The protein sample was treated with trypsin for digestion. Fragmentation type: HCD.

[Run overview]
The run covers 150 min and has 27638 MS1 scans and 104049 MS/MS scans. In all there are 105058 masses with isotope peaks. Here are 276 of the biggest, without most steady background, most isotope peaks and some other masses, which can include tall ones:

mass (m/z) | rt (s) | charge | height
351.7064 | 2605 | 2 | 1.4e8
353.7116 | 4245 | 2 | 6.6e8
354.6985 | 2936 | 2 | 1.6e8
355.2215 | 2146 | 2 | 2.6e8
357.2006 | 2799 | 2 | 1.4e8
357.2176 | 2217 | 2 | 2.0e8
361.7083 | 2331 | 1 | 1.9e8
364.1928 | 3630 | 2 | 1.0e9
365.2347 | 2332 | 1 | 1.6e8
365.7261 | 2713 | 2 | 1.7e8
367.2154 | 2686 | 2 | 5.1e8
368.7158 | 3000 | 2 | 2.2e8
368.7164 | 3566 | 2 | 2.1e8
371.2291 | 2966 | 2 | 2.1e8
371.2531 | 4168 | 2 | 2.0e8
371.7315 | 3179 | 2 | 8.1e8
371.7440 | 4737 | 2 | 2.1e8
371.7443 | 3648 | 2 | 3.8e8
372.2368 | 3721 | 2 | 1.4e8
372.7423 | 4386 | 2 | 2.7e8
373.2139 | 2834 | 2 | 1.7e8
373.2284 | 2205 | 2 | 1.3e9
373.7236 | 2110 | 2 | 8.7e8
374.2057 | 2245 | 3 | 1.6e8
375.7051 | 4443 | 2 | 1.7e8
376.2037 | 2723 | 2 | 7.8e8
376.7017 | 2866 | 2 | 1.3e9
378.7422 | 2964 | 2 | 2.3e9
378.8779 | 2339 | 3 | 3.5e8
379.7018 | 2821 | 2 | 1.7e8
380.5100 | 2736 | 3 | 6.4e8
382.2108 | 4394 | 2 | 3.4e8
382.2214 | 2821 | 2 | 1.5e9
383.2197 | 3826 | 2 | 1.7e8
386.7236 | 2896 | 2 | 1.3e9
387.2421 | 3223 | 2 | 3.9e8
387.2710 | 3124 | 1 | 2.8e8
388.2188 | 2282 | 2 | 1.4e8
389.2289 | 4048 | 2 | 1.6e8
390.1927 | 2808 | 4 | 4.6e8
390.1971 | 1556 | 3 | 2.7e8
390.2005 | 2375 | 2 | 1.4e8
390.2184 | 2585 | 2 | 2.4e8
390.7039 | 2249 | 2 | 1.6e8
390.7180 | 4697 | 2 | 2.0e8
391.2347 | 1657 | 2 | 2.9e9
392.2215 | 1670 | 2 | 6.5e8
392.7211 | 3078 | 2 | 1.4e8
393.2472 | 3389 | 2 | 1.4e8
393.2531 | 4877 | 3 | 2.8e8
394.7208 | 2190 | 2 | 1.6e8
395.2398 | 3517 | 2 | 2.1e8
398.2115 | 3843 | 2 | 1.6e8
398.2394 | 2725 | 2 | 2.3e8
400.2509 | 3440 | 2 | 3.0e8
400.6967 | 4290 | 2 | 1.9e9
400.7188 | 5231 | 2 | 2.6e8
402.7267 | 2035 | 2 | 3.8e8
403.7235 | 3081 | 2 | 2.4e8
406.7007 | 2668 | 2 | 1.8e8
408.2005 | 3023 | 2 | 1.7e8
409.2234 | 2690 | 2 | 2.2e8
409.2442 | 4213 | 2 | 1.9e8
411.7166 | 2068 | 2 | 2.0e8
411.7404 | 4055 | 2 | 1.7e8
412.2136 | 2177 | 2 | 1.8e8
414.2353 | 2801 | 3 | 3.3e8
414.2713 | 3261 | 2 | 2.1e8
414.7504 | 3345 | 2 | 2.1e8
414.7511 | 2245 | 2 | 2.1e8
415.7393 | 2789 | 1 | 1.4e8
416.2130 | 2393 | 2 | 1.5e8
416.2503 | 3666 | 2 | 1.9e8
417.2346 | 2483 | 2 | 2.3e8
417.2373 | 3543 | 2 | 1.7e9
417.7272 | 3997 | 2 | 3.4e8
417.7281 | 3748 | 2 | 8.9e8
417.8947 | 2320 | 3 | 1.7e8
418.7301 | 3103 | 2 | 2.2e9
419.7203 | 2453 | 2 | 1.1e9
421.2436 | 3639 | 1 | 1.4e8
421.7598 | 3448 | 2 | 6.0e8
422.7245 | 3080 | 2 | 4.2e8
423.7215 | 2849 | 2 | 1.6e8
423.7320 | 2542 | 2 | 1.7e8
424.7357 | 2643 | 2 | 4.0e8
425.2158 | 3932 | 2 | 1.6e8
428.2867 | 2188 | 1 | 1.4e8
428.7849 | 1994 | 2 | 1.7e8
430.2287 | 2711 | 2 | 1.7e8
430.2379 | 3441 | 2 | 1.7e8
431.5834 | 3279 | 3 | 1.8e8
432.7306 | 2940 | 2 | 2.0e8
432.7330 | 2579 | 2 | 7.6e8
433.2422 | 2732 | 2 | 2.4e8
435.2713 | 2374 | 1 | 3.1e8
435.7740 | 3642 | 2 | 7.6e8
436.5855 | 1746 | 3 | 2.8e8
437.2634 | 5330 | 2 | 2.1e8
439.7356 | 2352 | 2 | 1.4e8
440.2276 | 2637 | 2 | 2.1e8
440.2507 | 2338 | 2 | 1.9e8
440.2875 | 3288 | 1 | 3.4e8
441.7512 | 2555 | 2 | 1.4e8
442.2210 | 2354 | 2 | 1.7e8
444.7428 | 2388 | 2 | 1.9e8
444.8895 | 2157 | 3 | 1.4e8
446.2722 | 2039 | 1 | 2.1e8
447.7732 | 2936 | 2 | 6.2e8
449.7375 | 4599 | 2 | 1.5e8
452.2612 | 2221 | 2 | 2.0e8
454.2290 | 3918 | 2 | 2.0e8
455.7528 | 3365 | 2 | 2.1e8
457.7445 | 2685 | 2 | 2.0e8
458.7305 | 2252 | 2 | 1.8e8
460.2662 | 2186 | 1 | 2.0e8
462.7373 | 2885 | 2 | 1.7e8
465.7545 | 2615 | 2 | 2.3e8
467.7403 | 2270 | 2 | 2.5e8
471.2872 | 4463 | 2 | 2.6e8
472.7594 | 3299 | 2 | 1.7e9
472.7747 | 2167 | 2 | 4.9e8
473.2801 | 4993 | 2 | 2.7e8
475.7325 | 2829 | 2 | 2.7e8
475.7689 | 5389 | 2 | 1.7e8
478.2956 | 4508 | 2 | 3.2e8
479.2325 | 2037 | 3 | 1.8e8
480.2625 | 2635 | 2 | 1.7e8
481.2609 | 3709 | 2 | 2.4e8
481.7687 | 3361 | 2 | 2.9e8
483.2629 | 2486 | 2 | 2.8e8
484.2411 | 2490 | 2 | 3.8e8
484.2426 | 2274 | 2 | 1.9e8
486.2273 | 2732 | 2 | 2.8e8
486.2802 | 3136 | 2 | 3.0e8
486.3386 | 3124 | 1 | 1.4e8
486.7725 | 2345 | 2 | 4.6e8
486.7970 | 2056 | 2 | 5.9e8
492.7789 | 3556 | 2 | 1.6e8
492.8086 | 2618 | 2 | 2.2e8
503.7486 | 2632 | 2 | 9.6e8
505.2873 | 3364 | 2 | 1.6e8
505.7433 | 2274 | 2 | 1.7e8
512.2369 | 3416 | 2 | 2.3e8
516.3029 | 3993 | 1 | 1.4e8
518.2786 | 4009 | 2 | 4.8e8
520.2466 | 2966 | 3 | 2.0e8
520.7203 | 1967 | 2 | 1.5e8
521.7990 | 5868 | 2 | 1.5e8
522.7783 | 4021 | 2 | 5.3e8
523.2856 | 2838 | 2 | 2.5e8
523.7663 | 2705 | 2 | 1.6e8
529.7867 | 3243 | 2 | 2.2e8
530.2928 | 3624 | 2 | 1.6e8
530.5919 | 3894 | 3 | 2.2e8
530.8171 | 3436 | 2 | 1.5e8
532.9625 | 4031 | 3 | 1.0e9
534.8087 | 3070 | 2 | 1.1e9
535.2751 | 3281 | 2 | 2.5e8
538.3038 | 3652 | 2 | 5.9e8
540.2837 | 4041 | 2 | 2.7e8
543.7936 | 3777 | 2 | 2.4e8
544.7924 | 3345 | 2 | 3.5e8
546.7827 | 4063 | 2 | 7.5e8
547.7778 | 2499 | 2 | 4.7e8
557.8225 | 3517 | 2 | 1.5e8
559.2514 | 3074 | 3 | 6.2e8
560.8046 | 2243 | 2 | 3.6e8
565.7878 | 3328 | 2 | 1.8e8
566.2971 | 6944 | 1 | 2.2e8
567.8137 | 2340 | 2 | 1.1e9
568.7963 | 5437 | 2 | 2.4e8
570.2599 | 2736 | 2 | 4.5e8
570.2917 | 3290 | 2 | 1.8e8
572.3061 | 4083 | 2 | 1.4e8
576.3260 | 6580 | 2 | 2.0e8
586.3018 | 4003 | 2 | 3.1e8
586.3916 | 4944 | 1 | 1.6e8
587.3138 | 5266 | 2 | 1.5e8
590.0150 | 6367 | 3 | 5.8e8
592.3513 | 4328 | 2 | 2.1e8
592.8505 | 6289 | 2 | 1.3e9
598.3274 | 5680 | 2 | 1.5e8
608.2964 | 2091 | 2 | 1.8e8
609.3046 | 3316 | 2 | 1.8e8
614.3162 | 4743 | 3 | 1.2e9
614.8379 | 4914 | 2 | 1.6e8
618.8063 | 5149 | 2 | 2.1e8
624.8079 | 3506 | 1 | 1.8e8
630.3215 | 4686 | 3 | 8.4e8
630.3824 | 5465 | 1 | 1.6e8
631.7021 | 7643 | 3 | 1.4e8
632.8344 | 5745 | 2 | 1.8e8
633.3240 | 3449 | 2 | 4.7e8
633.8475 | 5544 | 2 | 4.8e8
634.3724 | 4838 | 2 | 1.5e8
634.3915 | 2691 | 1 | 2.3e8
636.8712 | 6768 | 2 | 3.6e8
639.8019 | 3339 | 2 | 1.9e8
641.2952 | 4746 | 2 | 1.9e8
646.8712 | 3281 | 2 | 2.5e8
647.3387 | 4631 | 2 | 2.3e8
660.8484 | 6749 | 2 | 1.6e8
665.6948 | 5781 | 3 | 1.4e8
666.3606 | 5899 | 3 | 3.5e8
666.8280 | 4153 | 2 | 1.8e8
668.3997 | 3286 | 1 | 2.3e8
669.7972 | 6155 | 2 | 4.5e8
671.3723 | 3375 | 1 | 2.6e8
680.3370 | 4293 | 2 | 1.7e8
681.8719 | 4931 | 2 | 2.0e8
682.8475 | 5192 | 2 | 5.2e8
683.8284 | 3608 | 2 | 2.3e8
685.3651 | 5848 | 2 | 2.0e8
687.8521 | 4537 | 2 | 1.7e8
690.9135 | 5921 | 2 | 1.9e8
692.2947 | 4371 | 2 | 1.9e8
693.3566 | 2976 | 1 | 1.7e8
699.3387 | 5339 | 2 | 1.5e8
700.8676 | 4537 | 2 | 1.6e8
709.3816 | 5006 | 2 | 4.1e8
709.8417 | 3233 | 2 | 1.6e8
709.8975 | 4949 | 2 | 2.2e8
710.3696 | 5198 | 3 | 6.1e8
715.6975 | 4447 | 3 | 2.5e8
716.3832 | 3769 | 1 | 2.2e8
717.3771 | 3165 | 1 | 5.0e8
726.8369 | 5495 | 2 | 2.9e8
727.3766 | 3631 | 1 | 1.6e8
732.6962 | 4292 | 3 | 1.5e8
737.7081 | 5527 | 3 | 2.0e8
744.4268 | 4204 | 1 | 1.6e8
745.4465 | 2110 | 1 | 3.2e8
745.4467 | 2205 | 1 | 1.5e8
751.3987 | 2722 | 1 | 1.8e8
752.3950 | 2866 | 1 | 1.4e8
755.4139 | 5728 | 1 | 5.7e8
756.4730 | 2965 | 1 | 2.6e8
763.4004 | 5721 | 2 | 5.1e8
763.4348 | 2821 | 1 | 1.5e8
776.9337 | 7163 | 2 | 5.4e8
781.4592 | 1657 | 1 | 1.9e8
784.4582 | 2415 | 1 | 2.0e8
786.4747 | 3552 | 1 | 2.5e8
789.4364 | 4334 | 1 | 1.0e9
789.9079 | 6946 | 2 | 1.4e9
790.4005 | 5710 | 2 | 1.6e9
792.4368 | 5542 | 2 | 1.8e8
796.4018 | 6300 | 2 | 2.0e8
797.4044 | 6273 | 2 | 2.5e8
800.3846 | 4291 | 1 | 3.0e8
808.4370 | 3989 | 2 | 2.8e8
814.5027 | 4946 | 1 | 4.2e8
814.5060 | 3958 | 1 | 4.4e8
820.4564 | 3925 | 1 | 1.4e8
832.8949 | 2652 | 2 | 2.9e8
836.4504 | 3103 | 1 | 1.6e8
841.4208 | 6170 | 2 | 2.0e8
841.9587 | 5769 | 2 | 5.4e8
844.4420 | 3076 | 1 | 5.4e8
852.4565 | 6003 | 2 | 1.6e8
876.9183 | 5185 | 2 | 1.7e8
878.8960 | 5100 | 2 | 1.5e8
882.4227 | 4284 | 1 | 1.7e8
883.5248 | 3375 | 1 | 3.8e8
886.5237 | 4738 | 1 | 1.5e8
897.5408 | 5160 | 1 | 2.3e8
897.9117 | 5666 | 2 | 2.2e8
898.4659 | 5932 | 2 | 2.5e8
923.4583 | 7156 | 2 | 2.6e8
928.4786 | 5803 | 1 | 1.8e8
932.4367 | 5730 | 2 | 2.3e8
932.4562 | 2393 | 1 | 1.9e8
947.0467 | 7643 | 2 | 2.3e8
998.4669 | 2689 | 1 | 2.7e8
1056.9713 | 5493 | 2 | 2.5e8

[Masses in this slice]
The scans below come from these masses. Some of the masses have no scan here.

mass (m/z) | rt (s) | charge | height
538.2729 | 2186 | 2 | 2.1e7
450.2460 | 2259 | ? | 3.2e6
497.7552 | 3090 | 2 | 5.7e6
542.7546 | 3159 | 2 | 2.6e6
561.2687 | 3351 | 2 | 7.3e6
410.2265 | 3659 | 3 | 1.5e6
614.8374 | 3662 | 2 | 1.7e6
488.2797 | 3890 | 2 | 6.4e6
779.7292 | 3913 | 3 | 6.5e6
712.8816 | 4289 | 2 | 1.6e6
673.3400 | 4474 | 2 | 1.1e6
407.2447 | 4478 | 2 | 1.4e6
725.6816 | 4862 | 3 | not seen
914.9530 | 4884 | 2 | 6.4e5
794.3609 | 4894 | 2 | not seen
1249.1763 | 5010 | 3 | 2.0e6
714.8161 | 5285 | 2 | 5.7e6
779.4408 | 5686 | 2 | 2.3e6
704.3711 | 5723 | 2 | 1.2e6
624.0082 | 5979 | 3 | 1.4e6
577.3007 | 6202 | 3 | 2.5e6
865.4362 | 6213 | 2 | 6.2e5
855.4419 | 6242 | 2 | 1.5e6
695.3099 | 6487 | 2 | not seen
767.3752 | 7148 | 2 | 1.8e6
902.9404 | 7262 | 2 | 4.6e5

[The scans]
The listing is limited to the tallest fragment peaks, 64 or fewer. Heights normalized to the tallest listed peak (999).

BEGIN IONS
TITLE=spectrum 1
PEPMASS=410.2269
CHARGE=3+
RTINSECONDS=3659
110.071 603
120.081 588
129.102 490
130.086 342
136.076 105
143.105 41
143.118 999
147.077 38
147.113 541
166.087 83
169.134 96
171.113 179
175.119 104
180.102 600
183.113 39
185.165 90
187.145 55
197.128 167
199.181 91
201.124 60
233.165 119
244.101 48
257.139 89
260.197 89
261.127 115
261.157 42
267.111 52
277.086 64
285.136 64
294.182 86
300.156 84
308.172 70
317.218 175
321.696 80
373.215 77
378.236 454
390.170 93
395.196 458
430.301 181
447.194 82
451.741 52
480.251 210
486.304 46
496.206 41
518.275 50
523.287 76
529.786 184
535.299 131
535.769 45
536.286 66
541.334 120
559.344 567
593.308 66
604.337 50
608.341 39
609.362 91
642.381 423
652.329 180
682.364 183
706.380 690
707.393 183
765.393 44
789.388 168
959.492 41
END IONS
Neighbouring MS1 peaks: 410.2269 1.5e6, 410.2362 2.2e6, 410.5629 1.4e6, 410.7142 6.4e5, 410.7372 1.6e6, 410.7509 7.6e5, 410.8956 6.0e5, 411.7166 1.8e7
Assignments:
147.113	y1+
294.182	y2+
523.287	y4+
652.329	y5+
789.388	y6+
395.196	y6++
451.741	y7++
959.492	y8+
480.251	y8++
529.786	y9++
171.113	b2+
129.102	y1-H2O+
130.086	y1-NH3+
143.118	a2+
308.172	int GLH
110.071	imm(H)
120.081	imm(F)
Potential peptides: {"GLVGLHETQFK": "very strong"}

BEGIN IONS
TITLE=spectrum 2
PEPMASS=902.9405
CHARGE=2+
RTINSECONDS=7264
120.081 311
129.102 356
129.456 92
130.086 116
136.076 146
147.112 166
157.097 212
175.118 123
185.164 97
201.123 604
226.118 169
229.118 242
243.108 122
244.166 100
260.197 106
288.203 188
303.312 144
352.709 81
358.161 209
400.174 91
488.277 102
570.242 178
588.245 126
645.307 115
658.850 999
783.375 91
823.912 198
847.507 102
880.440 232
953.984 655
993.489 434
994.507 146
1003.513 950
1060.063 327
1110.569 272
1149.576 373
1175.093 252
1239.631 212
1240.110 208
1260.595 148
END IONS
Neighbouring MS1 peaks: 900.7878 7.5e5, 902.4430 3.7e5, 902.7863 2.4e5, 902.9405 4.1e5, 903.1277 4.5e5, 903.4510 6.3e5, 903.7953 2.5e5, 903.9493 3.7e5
Assignments: nothing assigned
Potential peptides: unknown

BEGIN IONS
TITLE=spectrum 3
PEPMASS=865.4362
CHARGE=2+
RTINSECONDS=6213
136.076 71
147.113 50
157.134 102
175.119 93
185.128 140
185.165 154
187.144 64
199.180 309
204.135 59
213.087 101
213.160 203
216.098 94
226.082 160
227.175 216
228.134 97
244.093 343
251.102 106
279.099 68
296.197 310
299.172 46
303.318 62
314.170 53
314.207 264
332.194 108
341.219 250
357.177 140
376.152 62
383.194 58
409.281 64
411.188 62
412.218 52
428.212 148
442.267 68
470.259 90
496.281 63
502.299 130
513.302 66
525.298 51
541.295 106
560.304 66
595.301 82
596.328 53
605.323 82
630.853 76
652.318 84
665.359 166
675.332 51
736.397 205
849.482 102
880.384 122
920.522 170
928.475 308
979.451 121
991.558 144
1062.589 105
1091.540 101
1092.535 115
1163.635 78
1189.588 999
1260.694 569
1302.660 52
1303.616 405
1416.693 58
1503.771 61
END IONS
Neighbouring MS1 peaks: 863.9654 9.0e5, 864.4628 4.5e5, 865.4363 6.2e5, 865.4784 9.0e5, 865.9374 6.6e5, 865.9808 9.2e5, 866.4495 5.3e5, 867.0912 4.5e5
Assignments:
175.119	y1+
605.323	y5+
880.384	y7+
979.451	y8+
1092.535	y9+
1189.588	y10+
595.301	y10++
1302.660	y11+
1416.693	y12+
185.128	b2+
314.170	b3+
428.212	b4+
541.295	b5+
411.188	b4-NH3+
157.134	a2+
513.302	a5+
357.177	int LEN
470.259	int LENL
Potential peptides: {"ALENLPIVC[+57.0215]DTITDR": "strong"}

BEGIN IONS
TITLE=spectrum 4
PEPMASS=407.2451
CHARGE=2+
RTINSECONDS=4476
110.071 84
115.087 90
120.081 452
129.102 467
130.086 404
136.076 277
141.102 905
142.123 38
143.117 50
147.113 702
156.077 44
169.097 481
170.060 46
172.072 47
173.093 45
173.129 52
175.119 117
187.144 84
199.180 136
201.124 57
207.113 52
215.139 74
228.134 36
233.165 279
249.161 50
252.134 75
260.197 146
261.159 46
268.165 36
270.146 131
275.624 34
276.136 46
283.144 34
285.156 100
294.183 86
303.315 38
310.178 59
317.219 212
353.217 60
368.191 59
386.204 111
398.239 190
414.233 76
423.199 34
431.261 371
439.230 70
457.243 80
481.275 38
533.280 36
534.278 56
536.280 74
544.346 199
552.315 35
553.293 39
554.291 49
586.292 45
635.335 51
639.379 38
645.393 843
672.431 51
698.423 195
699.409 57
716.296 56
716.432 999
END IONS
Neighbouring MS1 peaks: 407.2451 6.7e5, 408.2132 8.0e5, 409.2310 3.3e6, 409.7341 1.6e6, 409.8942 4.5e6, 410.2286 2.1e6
Assignments:
147.113	y1+
260.197	y2+
317.219	y3+
431.261	y4+
544.346	y5+
645.393	y6+
716.432	y7+
169.097	b2+
270.146	b3+
554.291	b6+
129.102	y1-H2O+
130.086	y1-NH3+
414.233	y4-NH3+
698.423	y7-H2O+
699.409	y7-NH3+
252.134	b3-H2O+
536.280	b6-H2O+
141.102	a2+
398.239	prec-H2O++
172.072	int NG
173.093	int AT
187.144	int TI-CO
215.139	int TI
228.134	int IN
285.156	int ING
386.204	int TING
Potential peptides: {"PATINGLK": "very strong"}

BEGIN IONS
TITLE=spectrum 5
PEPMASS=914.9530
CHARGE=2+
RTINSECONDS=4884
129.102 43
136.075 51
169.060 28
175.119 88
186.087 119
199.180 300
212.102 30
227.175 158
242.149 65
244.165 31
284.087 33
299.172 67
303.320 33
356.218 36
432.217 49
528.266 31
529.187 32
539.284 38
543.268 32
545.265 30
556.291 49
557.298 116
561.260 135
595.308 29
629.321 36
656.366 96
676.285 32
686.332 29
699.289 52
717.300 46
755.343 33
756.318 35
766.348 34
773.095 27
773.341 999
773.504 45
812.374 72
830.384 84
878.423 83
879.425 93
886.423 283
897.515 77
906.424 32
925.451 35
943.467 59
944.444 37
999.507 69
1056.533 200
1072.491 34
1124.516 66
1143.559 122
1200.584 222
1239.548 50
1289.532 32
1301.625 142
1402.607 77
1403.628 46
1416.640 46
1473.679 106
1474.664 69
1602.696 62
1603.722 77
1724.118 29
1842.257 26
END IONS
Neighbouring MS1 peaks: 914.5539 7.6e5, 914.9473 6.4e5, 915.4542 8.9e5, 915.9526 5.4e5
Assignments:
175.119	y1+
432.217	y3+
561.260	y4+
676.285	y5+
773.341	y6+
886.423	y7+
999.507	y8+
1056.533	y9+
1143.559	y10+
1200.584	y11+
1301.625	y12+
1416.640	y13+
1473.679	y14+
1602.696	y15+
227.175	b2+
356.218	b3+
528.266	b5+
629.321	b6+
686.332	b7+
830.384	b9+
943.467	b10+
756.318	y6-NH3+
755.343	b8-H2O+
812.374	b9-H2O+
925.451	b10-H2O+
199.180	a2+
906.424	prec-NH3++
Potential peptides: {"LIEGDTGSGIIPDEQER": "very strong"}

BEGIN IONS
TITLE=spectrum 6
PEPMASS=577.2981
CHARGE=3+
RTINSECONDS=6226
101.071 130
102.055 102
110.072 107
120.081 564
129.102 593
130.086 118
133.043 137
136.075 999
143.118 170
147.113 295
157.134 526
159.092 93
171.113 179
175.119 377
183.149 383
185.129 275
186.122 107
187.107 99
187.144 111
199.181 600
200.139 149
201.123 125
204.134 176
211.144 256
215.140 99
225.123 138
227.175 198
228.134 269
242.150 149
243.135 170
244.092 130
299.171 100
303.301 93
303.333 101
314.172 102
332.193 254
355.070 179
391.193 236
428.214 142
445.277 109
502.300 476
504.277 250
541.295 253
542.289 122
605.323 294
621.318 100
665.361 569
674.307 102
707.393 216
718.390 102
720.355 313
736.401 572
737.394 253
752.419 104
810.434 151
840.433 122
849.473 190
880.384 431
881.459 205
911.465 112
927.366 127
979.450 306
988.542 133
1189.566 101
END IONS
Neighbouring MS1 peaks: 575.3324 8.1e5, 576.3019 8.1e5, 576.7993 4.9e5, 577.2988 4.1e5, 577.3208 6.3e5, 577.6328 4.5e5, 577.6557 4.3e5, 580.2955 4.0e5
Same neutral mass as scan 3, in a different charge state and at about the same time. Shared peaks include scan 3's b2+, b3+, b4+, b5+, y1+, y5+, y7+ and y8+.
Assignments:
175.119	y1+
391.193	y3+
504.277	y4+
605.323	y5+
720.355	y6+
880.384	y7+
979.450	y8+
185.129	b2+
314.172	b3+
428.214	b4+
541.295	b5+
621.318	b6-NH3+
157.134	a2+
102.055	imm(E)
133.043	imm(C(cam))
Potential peptides: {"ALENLPIVC[+57.0215]DTITDR": "very strong"}

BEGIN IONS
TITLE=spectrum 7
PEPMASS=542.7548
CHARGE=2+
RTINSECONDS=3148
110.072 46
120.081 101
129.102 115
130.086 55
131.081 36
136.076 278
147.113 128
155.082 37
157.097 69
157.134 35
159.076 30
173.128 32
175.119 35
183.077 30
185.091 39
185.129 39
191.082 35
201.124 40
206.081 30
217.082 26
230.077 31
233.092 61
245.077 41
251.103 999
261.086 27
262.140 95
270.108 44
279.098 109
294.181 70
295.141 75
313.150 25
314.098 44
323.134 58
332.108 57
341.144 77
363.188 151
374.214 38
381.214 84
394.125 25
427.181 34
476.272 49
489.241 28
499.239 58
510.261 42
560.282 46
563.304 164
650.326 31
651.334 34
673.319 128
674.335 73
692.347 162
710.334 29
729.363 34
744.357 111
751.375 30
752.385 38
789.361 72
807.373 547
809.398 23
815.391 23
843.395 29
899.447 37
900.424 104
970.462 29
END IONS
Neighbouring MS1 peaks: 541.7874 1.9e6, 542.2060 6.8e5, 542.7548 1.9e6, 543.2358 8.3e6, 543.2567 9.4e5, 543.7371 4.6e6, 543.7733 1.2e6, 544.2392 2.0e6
Assignments:
147.113	y1+
294.181	y2+
381.214	y3+
729.363	y6+
843.395	y7+
900.424	y8+
499.239	y9++
185.091	b2+
129.102	y1-H2O+
130.086	y1-NH3+
313.150	y5-NH3++
157.097	a2+
120.081	imm(F)
Potential peptides: {"SPGNSFNSFK": "very strong"}
Another precursor seems to contribute: DYDESLTDK (2+, m/z 543.23): y2+ 262.140, b2+ 279.098, y3+ 363.188, b3+ 394.125, y4+ 476.272, y5+ 563.304, y6+ 692.347, y7+ 807.373

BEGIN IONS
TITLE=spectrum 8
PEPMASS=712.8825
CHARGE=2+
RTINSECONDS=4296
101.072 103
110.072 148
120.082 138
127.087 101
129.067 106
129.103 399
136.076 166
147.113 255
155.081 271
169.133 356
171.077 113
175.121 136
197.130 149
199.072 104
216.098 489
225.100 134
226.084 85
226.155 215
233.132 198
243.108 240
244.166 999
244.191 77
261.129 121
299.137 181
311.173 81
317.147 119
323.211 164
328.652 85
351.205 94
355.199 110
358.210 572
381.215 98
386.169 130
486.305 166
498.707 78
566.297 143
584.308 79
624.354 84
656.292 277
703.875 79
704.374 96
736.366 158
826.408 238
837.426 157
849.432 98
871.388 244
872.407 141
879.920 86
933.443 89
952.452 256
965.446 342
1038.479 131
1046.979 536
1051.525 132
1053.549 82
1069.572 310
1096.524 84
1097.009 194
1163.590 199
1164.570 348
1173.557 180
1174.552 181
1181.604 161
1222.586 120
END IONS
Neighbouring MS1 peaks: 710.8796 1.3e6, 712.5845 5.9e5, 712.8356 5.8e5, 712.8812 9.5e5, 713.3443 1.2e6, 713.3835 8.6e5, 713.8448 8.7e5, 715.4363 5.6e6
Assignments:
147.113	y1+
244.166	y2+
1069.572	y9+
243.108	b2+
1181.604	b10+
129.103	y1-H2O+
226.155	y2-H2O+
225.100	b2-H2O+
226.084	b2-NH3+
849.432	b7-NH3+
1163.590	b10-H2O+
1164.570	b10-NH3+
101.072	a1+
703.875	prec-H2O++
704.374	prec-NH3++
624.354	int PYHLL
110.072	imm(H)
136.076	imm(Y)
Potential peptides: {"QNLPYHLLSDPK": "strong"}

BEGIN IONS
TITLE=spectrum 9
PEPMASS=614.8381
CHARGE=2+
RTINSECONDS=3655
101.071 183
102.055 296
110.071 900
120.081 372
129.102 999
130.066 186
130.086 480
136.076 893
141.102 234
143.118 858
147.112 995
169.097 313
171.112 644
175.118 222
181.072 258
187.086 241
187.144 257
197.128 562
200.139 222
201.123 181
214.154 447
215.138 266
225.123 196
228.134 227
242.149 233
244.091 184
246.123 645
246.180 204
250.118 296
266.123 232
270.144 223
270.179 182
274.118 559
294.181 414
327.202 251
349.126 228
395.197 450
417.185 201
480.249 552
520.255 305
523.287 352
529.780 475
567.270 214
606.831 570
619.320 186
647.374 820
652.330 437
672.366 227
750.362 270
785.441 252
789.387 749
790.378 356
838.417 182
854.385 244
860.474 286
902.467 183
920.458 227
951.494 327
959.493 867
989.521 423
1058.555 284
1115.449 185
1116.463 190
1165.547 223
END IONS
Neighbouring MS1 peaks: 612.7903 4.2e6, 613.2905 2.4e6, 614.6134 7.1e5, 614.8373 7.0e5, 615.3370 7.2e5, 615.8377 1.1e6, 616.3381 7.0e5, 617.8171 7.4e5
Same neutral mass as scan 1, at another charge and at about the same time. The peaks in common include scan 1's y2+, y4+, y5+, y6+, y6++, y8+, y8++ and y9++.
Assignments:
147.112	y1+
294.181	y2+
523.287	y4+
652.330	y5+
789.387	y6+
395.197	y6++
902.467	y7+
959.493	y8+
480.249	y8++
1058.555	y9+
529.780	y9++
171.112	b2+
270.179	b3+
327.202	b4+
129.102	y1-H2O+
130.086	y1-NH3+
143.118	a2+
101.071	imm(Q)
102.055	imm(E)
110.071	imm(H)
120.081	imm(F)
Potential peptides: {"GLVGLHETQFK": "very strong"}

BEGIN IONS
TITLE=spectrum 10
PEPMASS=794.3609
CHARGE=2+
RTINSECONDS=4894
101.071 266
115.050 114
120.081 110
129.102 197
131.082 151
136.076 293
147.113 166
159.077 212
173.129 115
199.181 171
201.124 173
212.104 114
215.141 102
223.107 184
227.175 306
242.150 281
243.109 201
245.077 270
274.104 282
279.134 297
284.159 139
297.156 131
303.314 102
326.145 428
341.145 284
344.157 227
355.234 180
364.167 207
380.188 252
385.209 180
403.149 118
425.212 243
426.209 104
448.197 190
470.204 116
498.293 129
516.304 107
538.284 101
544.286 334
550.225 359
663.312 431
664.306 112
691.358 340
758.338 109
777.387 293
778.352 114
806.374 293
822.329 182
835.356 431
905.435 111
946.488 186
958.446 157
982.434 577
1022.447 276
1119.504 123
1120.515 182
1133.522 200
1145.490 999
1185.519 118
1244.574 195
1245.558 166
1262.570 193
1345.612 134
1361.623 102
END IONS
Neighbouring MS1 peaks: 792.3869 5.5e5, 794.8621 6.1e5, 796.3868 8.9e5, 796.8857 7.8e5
Assignments:
147.113	y1+
364.167	y3+
550.225	y5+
663.312	y6+
778.352	y7+
835.356	y8+
982.434	y9+
1145.490	y10+
1244.574	y11+
1345.612	y12+
115.050	b2+
243.109	b3+
344.157	b4+
129.102	y1-H2O+
664.306	y12-H2O++
326.145	b4-H2O+
425.212	b5-H2O+
101.071	imm(Q)
120.081	imm(F)
136.076	imm(Y)
Potential peptides: {"GGQTVYFGDLGEGC[+57.0215]K": "very strong"}

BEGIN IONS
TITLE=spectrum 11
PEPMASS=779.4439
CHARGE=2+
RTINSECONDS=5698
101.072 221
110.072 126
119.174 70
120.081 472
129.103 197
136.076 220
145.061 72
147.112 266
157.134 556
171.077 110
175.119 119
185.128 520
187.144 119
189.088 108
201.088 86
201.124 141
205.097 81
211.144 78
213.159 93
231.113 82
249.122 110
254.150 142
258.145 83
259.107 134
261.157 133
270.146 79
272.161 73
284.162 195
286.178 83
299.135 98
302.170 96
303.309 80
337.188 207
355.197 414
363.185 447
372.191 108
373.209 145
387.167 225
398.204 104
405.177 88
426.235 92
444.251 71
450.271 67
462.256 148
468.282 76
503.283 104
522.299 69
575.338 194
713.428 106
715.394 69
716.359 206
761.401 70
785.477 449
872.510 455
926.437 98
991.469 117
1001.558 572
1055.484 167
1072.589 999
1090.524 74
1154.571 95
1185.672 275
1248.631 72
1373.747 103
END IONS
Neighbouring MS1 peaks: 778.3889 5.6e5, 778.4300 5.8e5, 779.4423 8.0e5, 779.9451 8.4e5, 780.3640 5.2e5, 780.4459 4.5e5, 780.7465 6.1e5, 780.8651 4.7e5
Assignments:
147.112	y1+
363.185	y3+
462.256	y4+
575.338	y5+
785.477	y7+
872.510	y8+
1001.558	y9+
1072.589	y10+
1185.672	y11+
1373.747	y13+
185.128	b2+
272.161	b3+
373.209	b4+
129.103	y1-H2O+
258.145	y2-H2O+
444.251	y4-H2O+
254.150	b3-H2O+
355.197	b4-H2O+
468.282	b5-H2O+
157.134	a2+
171.077	int ST-H2O
189.088	int ST
201.088	int AE
201.124	int LS
211.144	int PI
213.159	int LV
284.162	int LST-H2O
286.178	int TLA
302.170	int LST
Potential peptides: {"ALSTLAESPILVSEK": "very strong"}

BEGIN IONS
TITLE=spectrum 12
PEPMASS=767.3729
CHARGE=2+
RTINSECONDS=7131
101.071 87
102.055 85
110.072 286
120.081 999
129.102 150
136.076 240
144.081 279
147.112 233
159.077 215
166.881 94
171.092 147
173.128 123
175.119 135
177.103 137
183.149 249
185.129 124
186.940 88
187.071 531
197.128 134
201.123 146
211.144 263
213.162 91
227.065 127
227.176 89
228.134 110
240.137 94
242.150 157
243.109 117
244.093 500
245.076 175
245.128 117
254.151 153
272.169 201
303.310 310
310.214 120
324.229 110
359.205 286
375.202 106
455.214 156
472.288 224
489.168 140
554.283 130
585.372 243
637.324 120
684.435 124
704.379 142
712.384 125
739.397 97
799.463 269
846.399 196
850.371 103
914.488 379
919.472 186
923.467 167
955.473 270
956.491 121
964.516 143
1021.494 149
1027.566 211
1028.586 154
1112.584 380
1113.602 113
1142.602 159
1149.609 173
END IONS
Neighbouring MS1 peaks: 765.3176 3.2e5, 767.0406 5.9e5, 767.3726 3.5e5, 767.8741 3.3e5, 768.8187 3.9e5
Assignments:
175.119	y1+
272.169	y2+
359.205	y3+
472.288	y4+
585.372	y5+
684.435	y6+
799.463	y7+
914.488	y8+
1027.566	y9+
1142.602	y10+
245.076	b2+
227.065	b2-H2O+
489.168	b4-H2O+
102.055	a1+
120.081	imm(F)
Potential peptides: {"EDFDLDDVILSPR": "very strong"}

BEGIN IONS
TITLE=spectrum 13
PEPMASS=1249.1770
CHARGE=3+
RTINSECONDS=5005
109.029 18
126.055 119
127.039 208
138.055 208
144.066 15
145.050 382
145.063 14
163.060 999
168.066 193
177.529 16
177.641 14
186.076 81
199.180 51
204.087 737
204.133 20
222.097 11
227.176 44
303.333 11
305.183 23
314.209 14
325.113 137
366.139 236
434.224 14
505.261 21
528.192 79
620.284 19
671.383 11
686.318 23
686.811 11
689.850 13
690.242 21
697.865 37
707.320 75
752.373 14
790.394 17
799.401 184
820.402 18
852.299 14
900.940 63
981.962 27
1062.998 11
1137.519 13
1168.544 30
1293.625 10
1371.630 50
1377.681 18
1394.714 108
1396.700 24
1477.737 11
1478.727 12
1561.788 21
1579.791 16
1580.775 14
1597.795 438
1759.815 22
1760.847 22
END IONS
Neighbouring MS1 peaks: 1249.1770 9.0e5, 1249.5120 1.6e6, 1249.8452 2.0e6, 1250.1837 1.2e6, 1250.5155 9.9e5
Assignments:
204.133	y2+
305.183	y3+
434.224	y4+
505.261	y5+
620.284	y6+
707.320	y7+
820.402	y8+
1168.544	y11+
227.176	b2+
314.209	b3+
671.383	b6-NH3+
199.180	a2+
138.055	HexNAc fragment
144.066	HexNAc fragment
168.066	HexNAc-2H2O
186.076	HexNAc-H2O
204.087	HexNAc
366.139	HexHexNAc
528.192	Hex2HexNAc
697.865	Y0++
799.401	Y1++
900.940	Y2++
981.962	Y3++
1062.998	Y4++
1394.714	Y0+
1597.795	Y1+
Potential peptides: {"IISFN[+2350.7926]LSDAETGK": "strong"}

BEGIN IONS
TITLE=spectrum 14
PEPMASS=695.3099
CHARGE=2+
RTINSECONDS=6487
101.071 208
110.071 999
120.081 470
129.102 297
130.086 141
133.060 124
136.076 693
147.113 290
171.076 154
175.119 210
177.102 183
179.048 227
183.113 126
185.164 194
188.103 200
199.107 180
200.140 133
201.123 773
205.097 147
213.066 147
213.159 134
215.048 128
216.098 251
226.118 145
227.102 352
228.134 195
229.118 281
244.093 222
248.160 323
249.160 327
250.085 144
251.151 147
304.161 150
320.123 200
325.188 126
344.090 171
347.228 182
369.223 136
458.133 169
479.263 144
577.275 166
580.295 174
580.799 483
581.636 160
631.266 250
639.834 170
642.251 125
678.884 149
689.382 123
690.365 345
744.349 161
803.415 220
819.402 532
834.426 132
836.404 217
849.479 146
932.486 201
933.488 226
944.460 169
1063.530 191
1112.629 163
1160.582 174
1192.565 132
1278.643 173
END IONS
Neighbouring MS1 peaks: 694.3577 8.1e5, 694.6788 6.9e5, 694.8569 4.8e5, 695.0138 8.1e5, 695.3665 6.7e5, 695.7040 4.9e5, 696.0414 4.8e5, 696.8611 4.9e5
Assignments:
175.119	y1+
577.275	y4+
690.365	y5+
819.402	y6+
932.486	y7+
215.048	b2+
344.090	b3+
458.133	b4+
933.488	y7+ 13C
Potential peptides: {"C[+39.9949]AENIELC[+57.0215]ELR": "weak"}

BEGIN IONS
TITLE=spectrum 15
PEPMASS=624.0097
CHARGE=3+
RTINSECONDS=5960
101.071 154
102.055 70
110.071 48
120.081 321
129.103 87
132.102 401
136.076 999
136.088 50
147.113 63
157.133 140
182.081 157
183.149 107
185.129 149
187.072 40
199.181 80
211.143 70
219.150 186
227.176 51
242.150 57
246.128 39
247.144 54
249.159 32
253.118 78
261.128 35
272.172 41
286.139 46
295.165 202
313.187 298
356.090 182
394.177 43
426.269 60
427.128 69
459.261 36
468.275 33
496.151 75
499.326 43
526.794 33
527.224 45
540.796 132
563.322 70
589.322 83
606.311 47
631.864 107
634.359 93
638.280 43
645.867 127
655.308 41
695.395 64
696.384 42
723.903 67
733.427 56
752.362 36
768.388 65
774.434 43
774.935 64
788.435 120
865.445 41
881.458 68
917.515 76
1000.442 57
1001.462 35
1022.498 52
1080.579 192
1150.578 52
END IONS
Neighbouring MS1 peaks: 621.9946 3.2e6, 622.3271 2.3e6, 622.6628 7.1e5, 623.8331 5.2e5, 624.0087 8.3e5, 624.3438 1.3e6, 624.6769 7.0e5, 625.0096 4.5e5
Assignments:
132.102	y1+
295.165	y2+
185.129	b2+
313.187	b3+
426.269	b4+
917.515	b8+
459.261	b8++
1080.579	b9+
540.796	b9++
589.322	b10++
645.867	b11++
695.395	b12++
723.903	b13++
788.435	b14++
157.133	a2+
183.149	int PI-CO
187.072	int GE
211.143	int PI
242.150	int LQ
286.139	int VGE
527.224	int PEHY
101.071	imm(Q)
102.055	imm(E)
110.071	imm(H)
136.076	imm(Y)
Potential peptides: {"ALQIKPEHYPIVGEYL": "very strong"}

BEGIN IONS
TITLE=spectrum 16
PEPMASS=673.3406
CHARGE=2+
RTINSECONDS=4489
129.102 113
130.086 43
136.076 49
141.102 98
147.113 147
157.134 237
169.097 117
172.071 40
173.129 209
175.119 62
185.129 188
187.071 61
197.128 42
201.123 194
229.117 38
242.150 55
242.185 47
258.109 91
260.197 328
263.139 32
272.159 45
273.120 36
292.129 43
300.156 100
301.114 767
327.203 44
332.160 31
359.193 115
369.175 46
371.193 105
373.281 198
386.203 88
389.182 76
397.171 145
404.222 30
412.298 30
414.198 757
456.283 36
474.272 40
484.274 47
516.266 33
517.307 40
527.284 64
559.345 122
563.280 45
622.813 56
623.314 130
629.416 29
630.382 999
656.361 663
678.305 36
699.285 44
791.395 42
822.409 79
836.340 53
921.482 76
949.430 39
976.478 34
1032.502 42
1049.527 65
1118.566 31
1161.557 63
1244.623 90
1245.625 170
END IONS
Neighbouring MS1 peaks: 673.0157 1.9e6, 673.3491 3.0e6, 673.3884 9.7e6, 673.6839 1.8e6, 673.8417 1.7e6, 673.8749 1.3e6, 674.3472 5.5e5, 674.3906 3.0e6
Assignments:
147.113	y1+
359.193	y3+
563.280	y5+
678.305	y6+
791.395	y7+
976.478	y9+
1161.557	y11+
185.129	b2+
129.102	y1-H2O+
130.086	y1-NH3+
822.409	b9-H2O+
157.134	a2+
Potential peptides: {"AIANGQLDGFPDK": "strong"}

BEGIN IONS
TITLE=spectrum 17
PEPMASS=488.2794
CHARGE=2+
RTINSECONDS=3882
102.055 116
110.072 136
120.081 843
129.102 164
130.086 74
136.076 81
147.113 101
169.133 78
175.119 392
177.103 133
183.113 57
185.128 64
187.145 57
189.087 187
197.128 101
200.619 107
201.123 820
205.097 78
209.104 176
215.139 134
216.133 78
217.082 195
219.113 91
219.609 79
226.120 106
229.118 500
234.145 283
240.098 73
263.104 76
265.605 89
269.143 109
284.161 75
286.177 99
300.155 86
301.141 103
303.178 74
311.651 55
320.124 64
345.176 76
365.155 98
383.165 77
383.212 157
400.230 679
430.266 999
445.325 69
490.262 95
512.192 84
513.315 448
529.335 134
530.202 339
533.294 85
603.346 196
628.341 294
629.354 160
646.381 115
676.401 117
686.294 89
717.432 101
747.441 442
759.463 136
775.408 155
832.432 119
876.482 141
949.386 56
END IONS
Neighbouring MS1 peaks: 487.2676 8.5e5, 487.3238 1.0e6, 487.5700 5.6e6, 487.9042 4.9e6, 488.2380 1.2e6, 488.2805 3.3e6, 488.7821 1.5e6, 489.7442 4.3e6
Assignments:
147.113	y1+
234.145	y2+
430.266	y4+
529.335	y5+
676.401	y6+
747.441	y7+
876.482	y8+
229.118	b2+
300.155	b3+
129.102	y1-H2O+
130.086	y1-NH3+
216.133	y2-H2O+
201.123	a2+
284.161	int PVS
102.055	imm(E)
120.081	imm(F)
Potential peptides: {"VEAFVPVSK": "very strong"}

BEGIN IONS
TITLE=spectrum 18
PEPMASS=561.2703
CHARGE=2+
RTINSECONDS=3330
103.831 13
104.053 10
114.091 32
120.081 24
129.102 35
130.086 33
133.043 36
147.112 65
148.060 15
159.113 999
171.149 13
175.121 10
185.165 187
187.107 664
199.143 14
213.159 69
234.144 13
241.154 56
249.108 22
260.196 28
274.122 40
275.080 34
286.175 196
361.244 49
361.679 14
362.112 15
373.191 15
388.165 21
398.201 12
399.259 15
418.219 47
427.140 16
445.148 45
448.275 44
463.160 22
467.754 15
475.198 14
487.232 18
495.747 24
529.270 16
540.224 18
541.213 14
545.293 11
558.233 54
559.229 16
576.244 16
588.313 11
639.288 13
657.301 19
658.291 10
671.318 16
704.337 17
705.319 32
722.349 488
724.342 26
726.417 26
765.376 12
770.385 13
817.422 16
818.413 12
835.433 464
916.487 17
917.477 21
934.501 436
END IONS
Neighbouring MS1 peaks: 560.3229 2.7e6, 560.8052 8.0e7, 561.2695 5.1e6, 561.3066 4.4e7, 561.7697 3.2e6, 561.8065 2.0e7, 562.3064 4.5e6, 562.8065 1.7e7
Assignments:
147.112	y1+
234.144	y2+
388.165	b3+
475.198	b4+
671.318	b6+
129.102	y1-H2O+
130.086	y1-NH3+
529.270	y5-H2O+
Potential peptides: {"WNSSVPESSK picked at isotope +1": "weak"}

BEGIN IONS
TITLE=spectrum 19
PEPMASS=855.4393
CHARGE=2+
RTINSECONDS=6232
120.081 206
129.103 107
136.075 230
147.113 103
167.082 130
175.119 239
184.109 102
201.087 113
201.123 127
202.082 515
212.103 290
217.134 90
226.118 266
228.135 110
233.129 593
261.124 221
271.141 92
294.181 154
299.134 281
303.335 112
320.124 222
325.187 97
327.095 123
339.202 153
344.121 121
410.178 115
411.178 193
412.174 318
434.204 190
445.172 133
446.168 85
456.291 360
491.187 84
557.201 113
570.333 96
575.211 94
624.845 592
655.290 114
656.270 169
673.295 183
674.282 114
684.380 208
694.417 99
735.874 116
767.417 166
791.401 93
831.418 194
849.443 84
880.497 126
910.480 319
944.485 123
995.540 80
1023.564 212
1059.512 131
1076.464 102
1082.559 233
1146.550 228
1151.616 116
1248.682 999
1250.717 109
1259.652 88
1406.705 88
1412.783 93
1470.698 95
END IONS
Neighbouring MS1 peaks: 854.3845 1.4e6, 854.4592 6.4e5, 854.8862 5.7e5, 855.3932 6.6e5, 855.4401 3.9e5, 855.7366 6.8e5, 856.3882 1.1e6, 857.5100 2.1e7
Assignments:
147.113	y1+
294.181	y2+
694.417	y6+
910.480	y8+
1023.564	y9+
1151.616	y10+
1248.682	y11+
624.845	y11++
202.082	b2+
299.134	b3+
129.103	y1-H2O+
445.172	b4-NH3+
271.141	a3+
339.202	int PQI
120.081	imm(F)
136.075	imm(Y)
Potential peptides: {"SNPYPQISESSLLFK": "very strong"}

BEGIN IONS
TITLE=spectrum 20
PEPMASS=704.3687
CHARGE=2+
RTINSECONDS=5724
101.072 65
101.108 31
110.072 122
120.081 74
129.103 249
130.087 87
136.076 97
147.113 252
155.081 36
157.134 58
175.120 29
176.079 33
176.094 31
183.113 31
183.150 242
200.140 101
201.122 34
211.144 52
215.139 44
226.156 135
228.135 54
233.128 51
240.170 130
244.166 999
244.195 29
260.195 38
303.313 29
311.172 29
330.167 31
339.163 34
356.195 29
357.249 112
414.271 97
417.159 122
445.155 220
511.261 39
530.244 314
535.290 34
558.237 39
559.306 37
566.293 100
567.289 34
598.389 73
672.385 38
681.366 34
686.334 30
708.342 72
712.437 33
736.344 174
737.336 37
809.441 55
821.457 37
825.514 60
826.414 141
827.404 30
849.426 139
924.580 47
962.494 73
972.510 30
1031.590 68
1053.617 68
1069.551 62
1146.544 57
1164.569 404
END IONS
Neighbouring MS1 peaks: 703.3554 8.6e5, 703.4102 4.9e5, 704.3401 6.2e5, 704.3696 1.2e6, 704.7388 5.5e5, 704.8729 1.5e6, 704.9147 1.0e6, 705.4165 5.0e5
Compared with scan 8, this peptide measures about 17.03 Da lighter. Recurring here: that scan's y1+, y2+ and y9+. Moved by the same mass: that scan's b10+ to 1164.569.
Assignments:
147.113	y1+
244.166	y2+
559.306	y5+
672.385	y6+
809.441	y7+
972.510	y8+
1069.551	y9+
535.290	y9++
339.163	b3+
736.344	b6+
849.426	b7+
962.494	b8+
1164.569	b10+
129.103	y1-H2O+
130.087	y1-NH3+
226.156	y2-H2O+
1146.544	b10-H2O+
311.172	a3+
708.342	a6+
183.113	int LS-H2O
183.150	int LP-CO
200.140	int NL-CO
201.122	int LS
211.144	int LP
228.135	int NL
511.261	int LPYH
101.072	imm(Q)
101.108	imm(K)
110.072	imm(H)
136.076	imm(Y)
Potential peptides: {"[-17.0265]-QNLPYHLLSDPK": "very strong"}

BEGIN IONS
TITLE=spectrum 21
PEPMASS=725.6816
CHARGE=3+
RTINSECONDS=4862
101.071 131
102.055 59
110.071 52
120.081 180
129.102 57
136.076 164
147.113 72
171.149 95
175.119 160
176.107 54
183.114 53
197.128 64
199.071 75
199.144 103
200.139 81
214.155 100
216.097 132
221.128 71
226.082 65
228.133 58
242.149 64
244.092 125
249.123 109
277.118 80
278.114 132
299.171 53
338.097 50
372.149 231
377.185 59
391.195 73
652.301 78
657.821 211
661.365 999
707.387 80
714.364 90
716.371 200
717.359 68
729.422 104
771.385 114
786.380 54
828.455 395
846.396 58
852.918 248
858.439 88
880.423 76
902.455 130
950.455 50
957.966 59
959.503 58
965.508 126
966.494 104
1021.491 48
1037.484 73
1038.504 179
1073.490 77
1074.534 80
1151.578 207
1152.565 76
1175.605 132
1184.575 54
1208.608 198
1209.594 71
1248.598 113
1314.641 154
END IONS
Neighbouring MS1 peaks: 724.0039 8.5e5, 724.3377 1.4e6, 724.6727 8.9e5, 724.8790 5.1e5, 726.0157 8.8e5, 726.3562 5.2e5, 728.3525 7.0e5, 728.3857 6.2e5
Assignments:
175.119	y1+
828.455	y7+
965.508	y8+
1151.578	y10+
1314.641	y11+
657.821	y11++
714.364	y12++
771.385	y13++
852.918	y14++
902.455	y15++
244.092	b2+
372.149	b3+
957.966	y16-NH3++
226.082	b2-H2O+
216.097	a2+
391.195	int QVY
101.071	imm(Q)
102.055	imm(E)
110.071	imm(H)
136.076	imm(Y)
Potential peptides: {"NEQVYNIYGEHPNSELLR": "strong"}

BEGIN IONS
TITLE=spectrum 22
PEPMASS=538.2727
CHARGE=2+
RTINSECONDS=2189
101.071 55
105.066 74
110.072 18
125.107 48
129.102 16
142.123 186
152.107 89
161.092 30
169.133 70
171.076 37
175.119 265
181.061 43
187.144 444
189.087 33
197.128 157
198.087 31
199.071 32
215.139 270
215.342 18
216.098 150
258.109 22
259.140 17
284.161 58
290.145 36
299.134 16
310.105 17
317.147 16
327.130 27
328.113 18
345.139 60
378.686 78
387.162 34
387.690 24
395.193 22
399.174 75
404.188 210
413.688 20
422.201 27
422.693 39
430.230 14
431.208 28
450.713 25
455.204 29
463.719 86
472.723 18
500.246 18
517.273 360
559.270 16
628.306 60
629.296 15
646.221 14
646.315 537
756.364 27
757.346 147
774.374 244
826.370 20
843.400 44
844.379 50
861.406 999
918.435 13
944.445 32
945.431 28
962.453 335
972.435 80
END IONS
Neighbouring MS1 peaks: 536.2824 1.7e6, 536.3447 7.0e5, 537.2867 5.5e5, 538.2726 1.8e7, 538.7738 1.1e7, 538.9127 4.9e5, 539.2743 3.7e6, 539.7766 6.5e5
Assignments:
175.119	y1+
290.145	y2+
404.188	y3+
517.273	y4+
259.140	y4++
646.315	y5+
774.374	y6+
387.690	y6++
861.406	y7+
431.208	y7++
962.453	y8+
215.139	b2+
430.230	b4+
559.270	b5+
387.162	y3-NH3+
500.246	y4-NH3+
628.306	y5-H2O+
756.364	y6-H2O+
757.346	y6-NH3+
378.686	y6-H2O++
843.400	y7-H2O+
844.379	y7-NH3+
422.201	y7-H2O++
422.693	y7-NH3++
944.445	y8-H2O+
945.431	y8-NH3+
472.723	y8-H2O++
197.128	b2-H2O+
284.161	b3-H2O+
187.144	a2+
161.092	int TS-CO
171.076	int TS-H2O
189.087	int TS
198.087	int SQ-H2O
216.098	int SQ
258.109	int QE
299.134	int TSQ-H2O
317.147	int TSQ
327.130	int SQE-H2O
345.139	int SQE
101.071	imm(Q)
Potential peptides: {"LTSQEINDR": "very strong"}

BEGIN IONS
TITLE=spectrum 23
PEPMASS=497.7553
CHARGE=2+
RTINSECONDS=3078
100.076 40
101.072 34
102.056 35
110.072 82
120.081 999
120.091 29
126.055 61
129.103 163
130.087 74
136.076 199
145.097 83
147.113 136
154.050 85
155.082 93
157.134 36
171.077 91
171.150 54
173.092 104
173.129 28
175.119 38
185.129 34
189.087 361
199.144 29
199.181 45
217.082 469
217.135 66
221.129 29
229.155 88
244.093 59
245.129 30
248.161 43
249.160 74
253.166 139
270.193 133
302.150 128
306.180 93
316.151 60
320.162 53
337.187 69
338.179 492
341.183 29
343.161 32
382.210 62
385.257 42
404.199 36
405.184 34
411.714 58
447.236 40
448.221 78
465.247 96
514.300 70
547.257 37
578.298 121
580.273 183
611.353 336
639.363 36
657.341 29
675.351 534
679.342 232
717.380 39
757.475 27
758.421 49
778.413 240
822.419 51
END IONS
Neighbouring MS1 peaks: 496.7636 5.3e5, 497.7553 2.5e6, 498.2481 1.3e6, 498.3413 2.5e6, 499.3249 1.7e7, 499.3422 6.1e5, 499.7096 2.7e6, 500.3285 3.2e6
Assignments:
147.113	y1+
578.298	y5+
675.351	y6+
338.179	y6++
822.419	y7+
411.714	y7++
173.092	b2+
320.162	b3+
129.103	y1-H2O+
130.087	y1-NH3+
404.199	y3-H2O+
405.184	y3-NH3+
514.300	y5-CH4SO+
611.353	y6-CH4SO+
306.180	y6-CH4SO++
758.421	y7-CH4SO+
155.082	b2-H2O+
302.150	b3-H2O+
145.097	a2+
382.210	int PGVQ
101.072	imm(Q)
120.081	imm(F)
Potential peptides: {"ATFPGVQM[+15.9949]K": "very strong"}

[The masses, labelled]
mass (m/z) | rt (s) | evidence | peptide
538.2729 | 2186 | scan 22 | LTSQEINDR
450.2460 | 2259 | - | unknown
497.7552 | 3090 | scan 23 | ATFPGVQM[+15.9949]K
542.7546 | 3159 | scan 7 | SPGNSFNSFK
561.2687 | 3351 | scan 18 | WNSSVPESSK picked at isotope +1 (only a guess)
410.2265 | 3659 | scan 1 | GLVGLHETQFK
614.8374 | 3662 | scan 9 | GLVGLHETQFK
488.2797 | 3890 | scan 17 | VEAFVPVSK
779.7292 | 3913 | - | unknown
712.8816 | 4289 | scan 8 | QNLPYHLLSDPK
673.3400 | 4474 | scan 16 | AIANGQLDGFPDK
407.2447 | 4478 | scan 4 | PATINGLK
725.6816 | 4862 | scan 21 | NEQVYNIYGEHPNSELLR
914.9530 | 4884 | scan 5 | LIEGDTGSGIIPDEQER
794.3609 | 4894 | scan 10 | GGQTVYFGDLGEGC[+57.0215]K
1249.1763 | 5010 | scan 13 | IISFN[+2350.7926]LSDAETGK
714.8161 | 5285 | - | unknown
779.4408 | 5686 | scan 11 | ALSTLAESPILVSEK
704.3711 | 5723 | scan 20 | [-17.0265]-QNLPYHLLSDPK
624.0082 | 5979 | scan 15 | ALQIKPEHYPIVGEYL
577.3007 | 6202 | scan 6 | ALENLPIVC[+57.0215]DTITDR
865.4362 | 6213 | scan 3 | ALENLPIVC[+57.0215]DTITDR
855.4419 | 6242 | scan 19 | SNPYPQISESSLLFK
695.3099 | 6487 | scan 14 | C[+39.9949]AENIELC[+57.0215]ELR (only a guess)
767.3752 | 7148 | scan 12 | EDFDLDDVILSPR
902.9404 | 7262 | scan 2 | unknown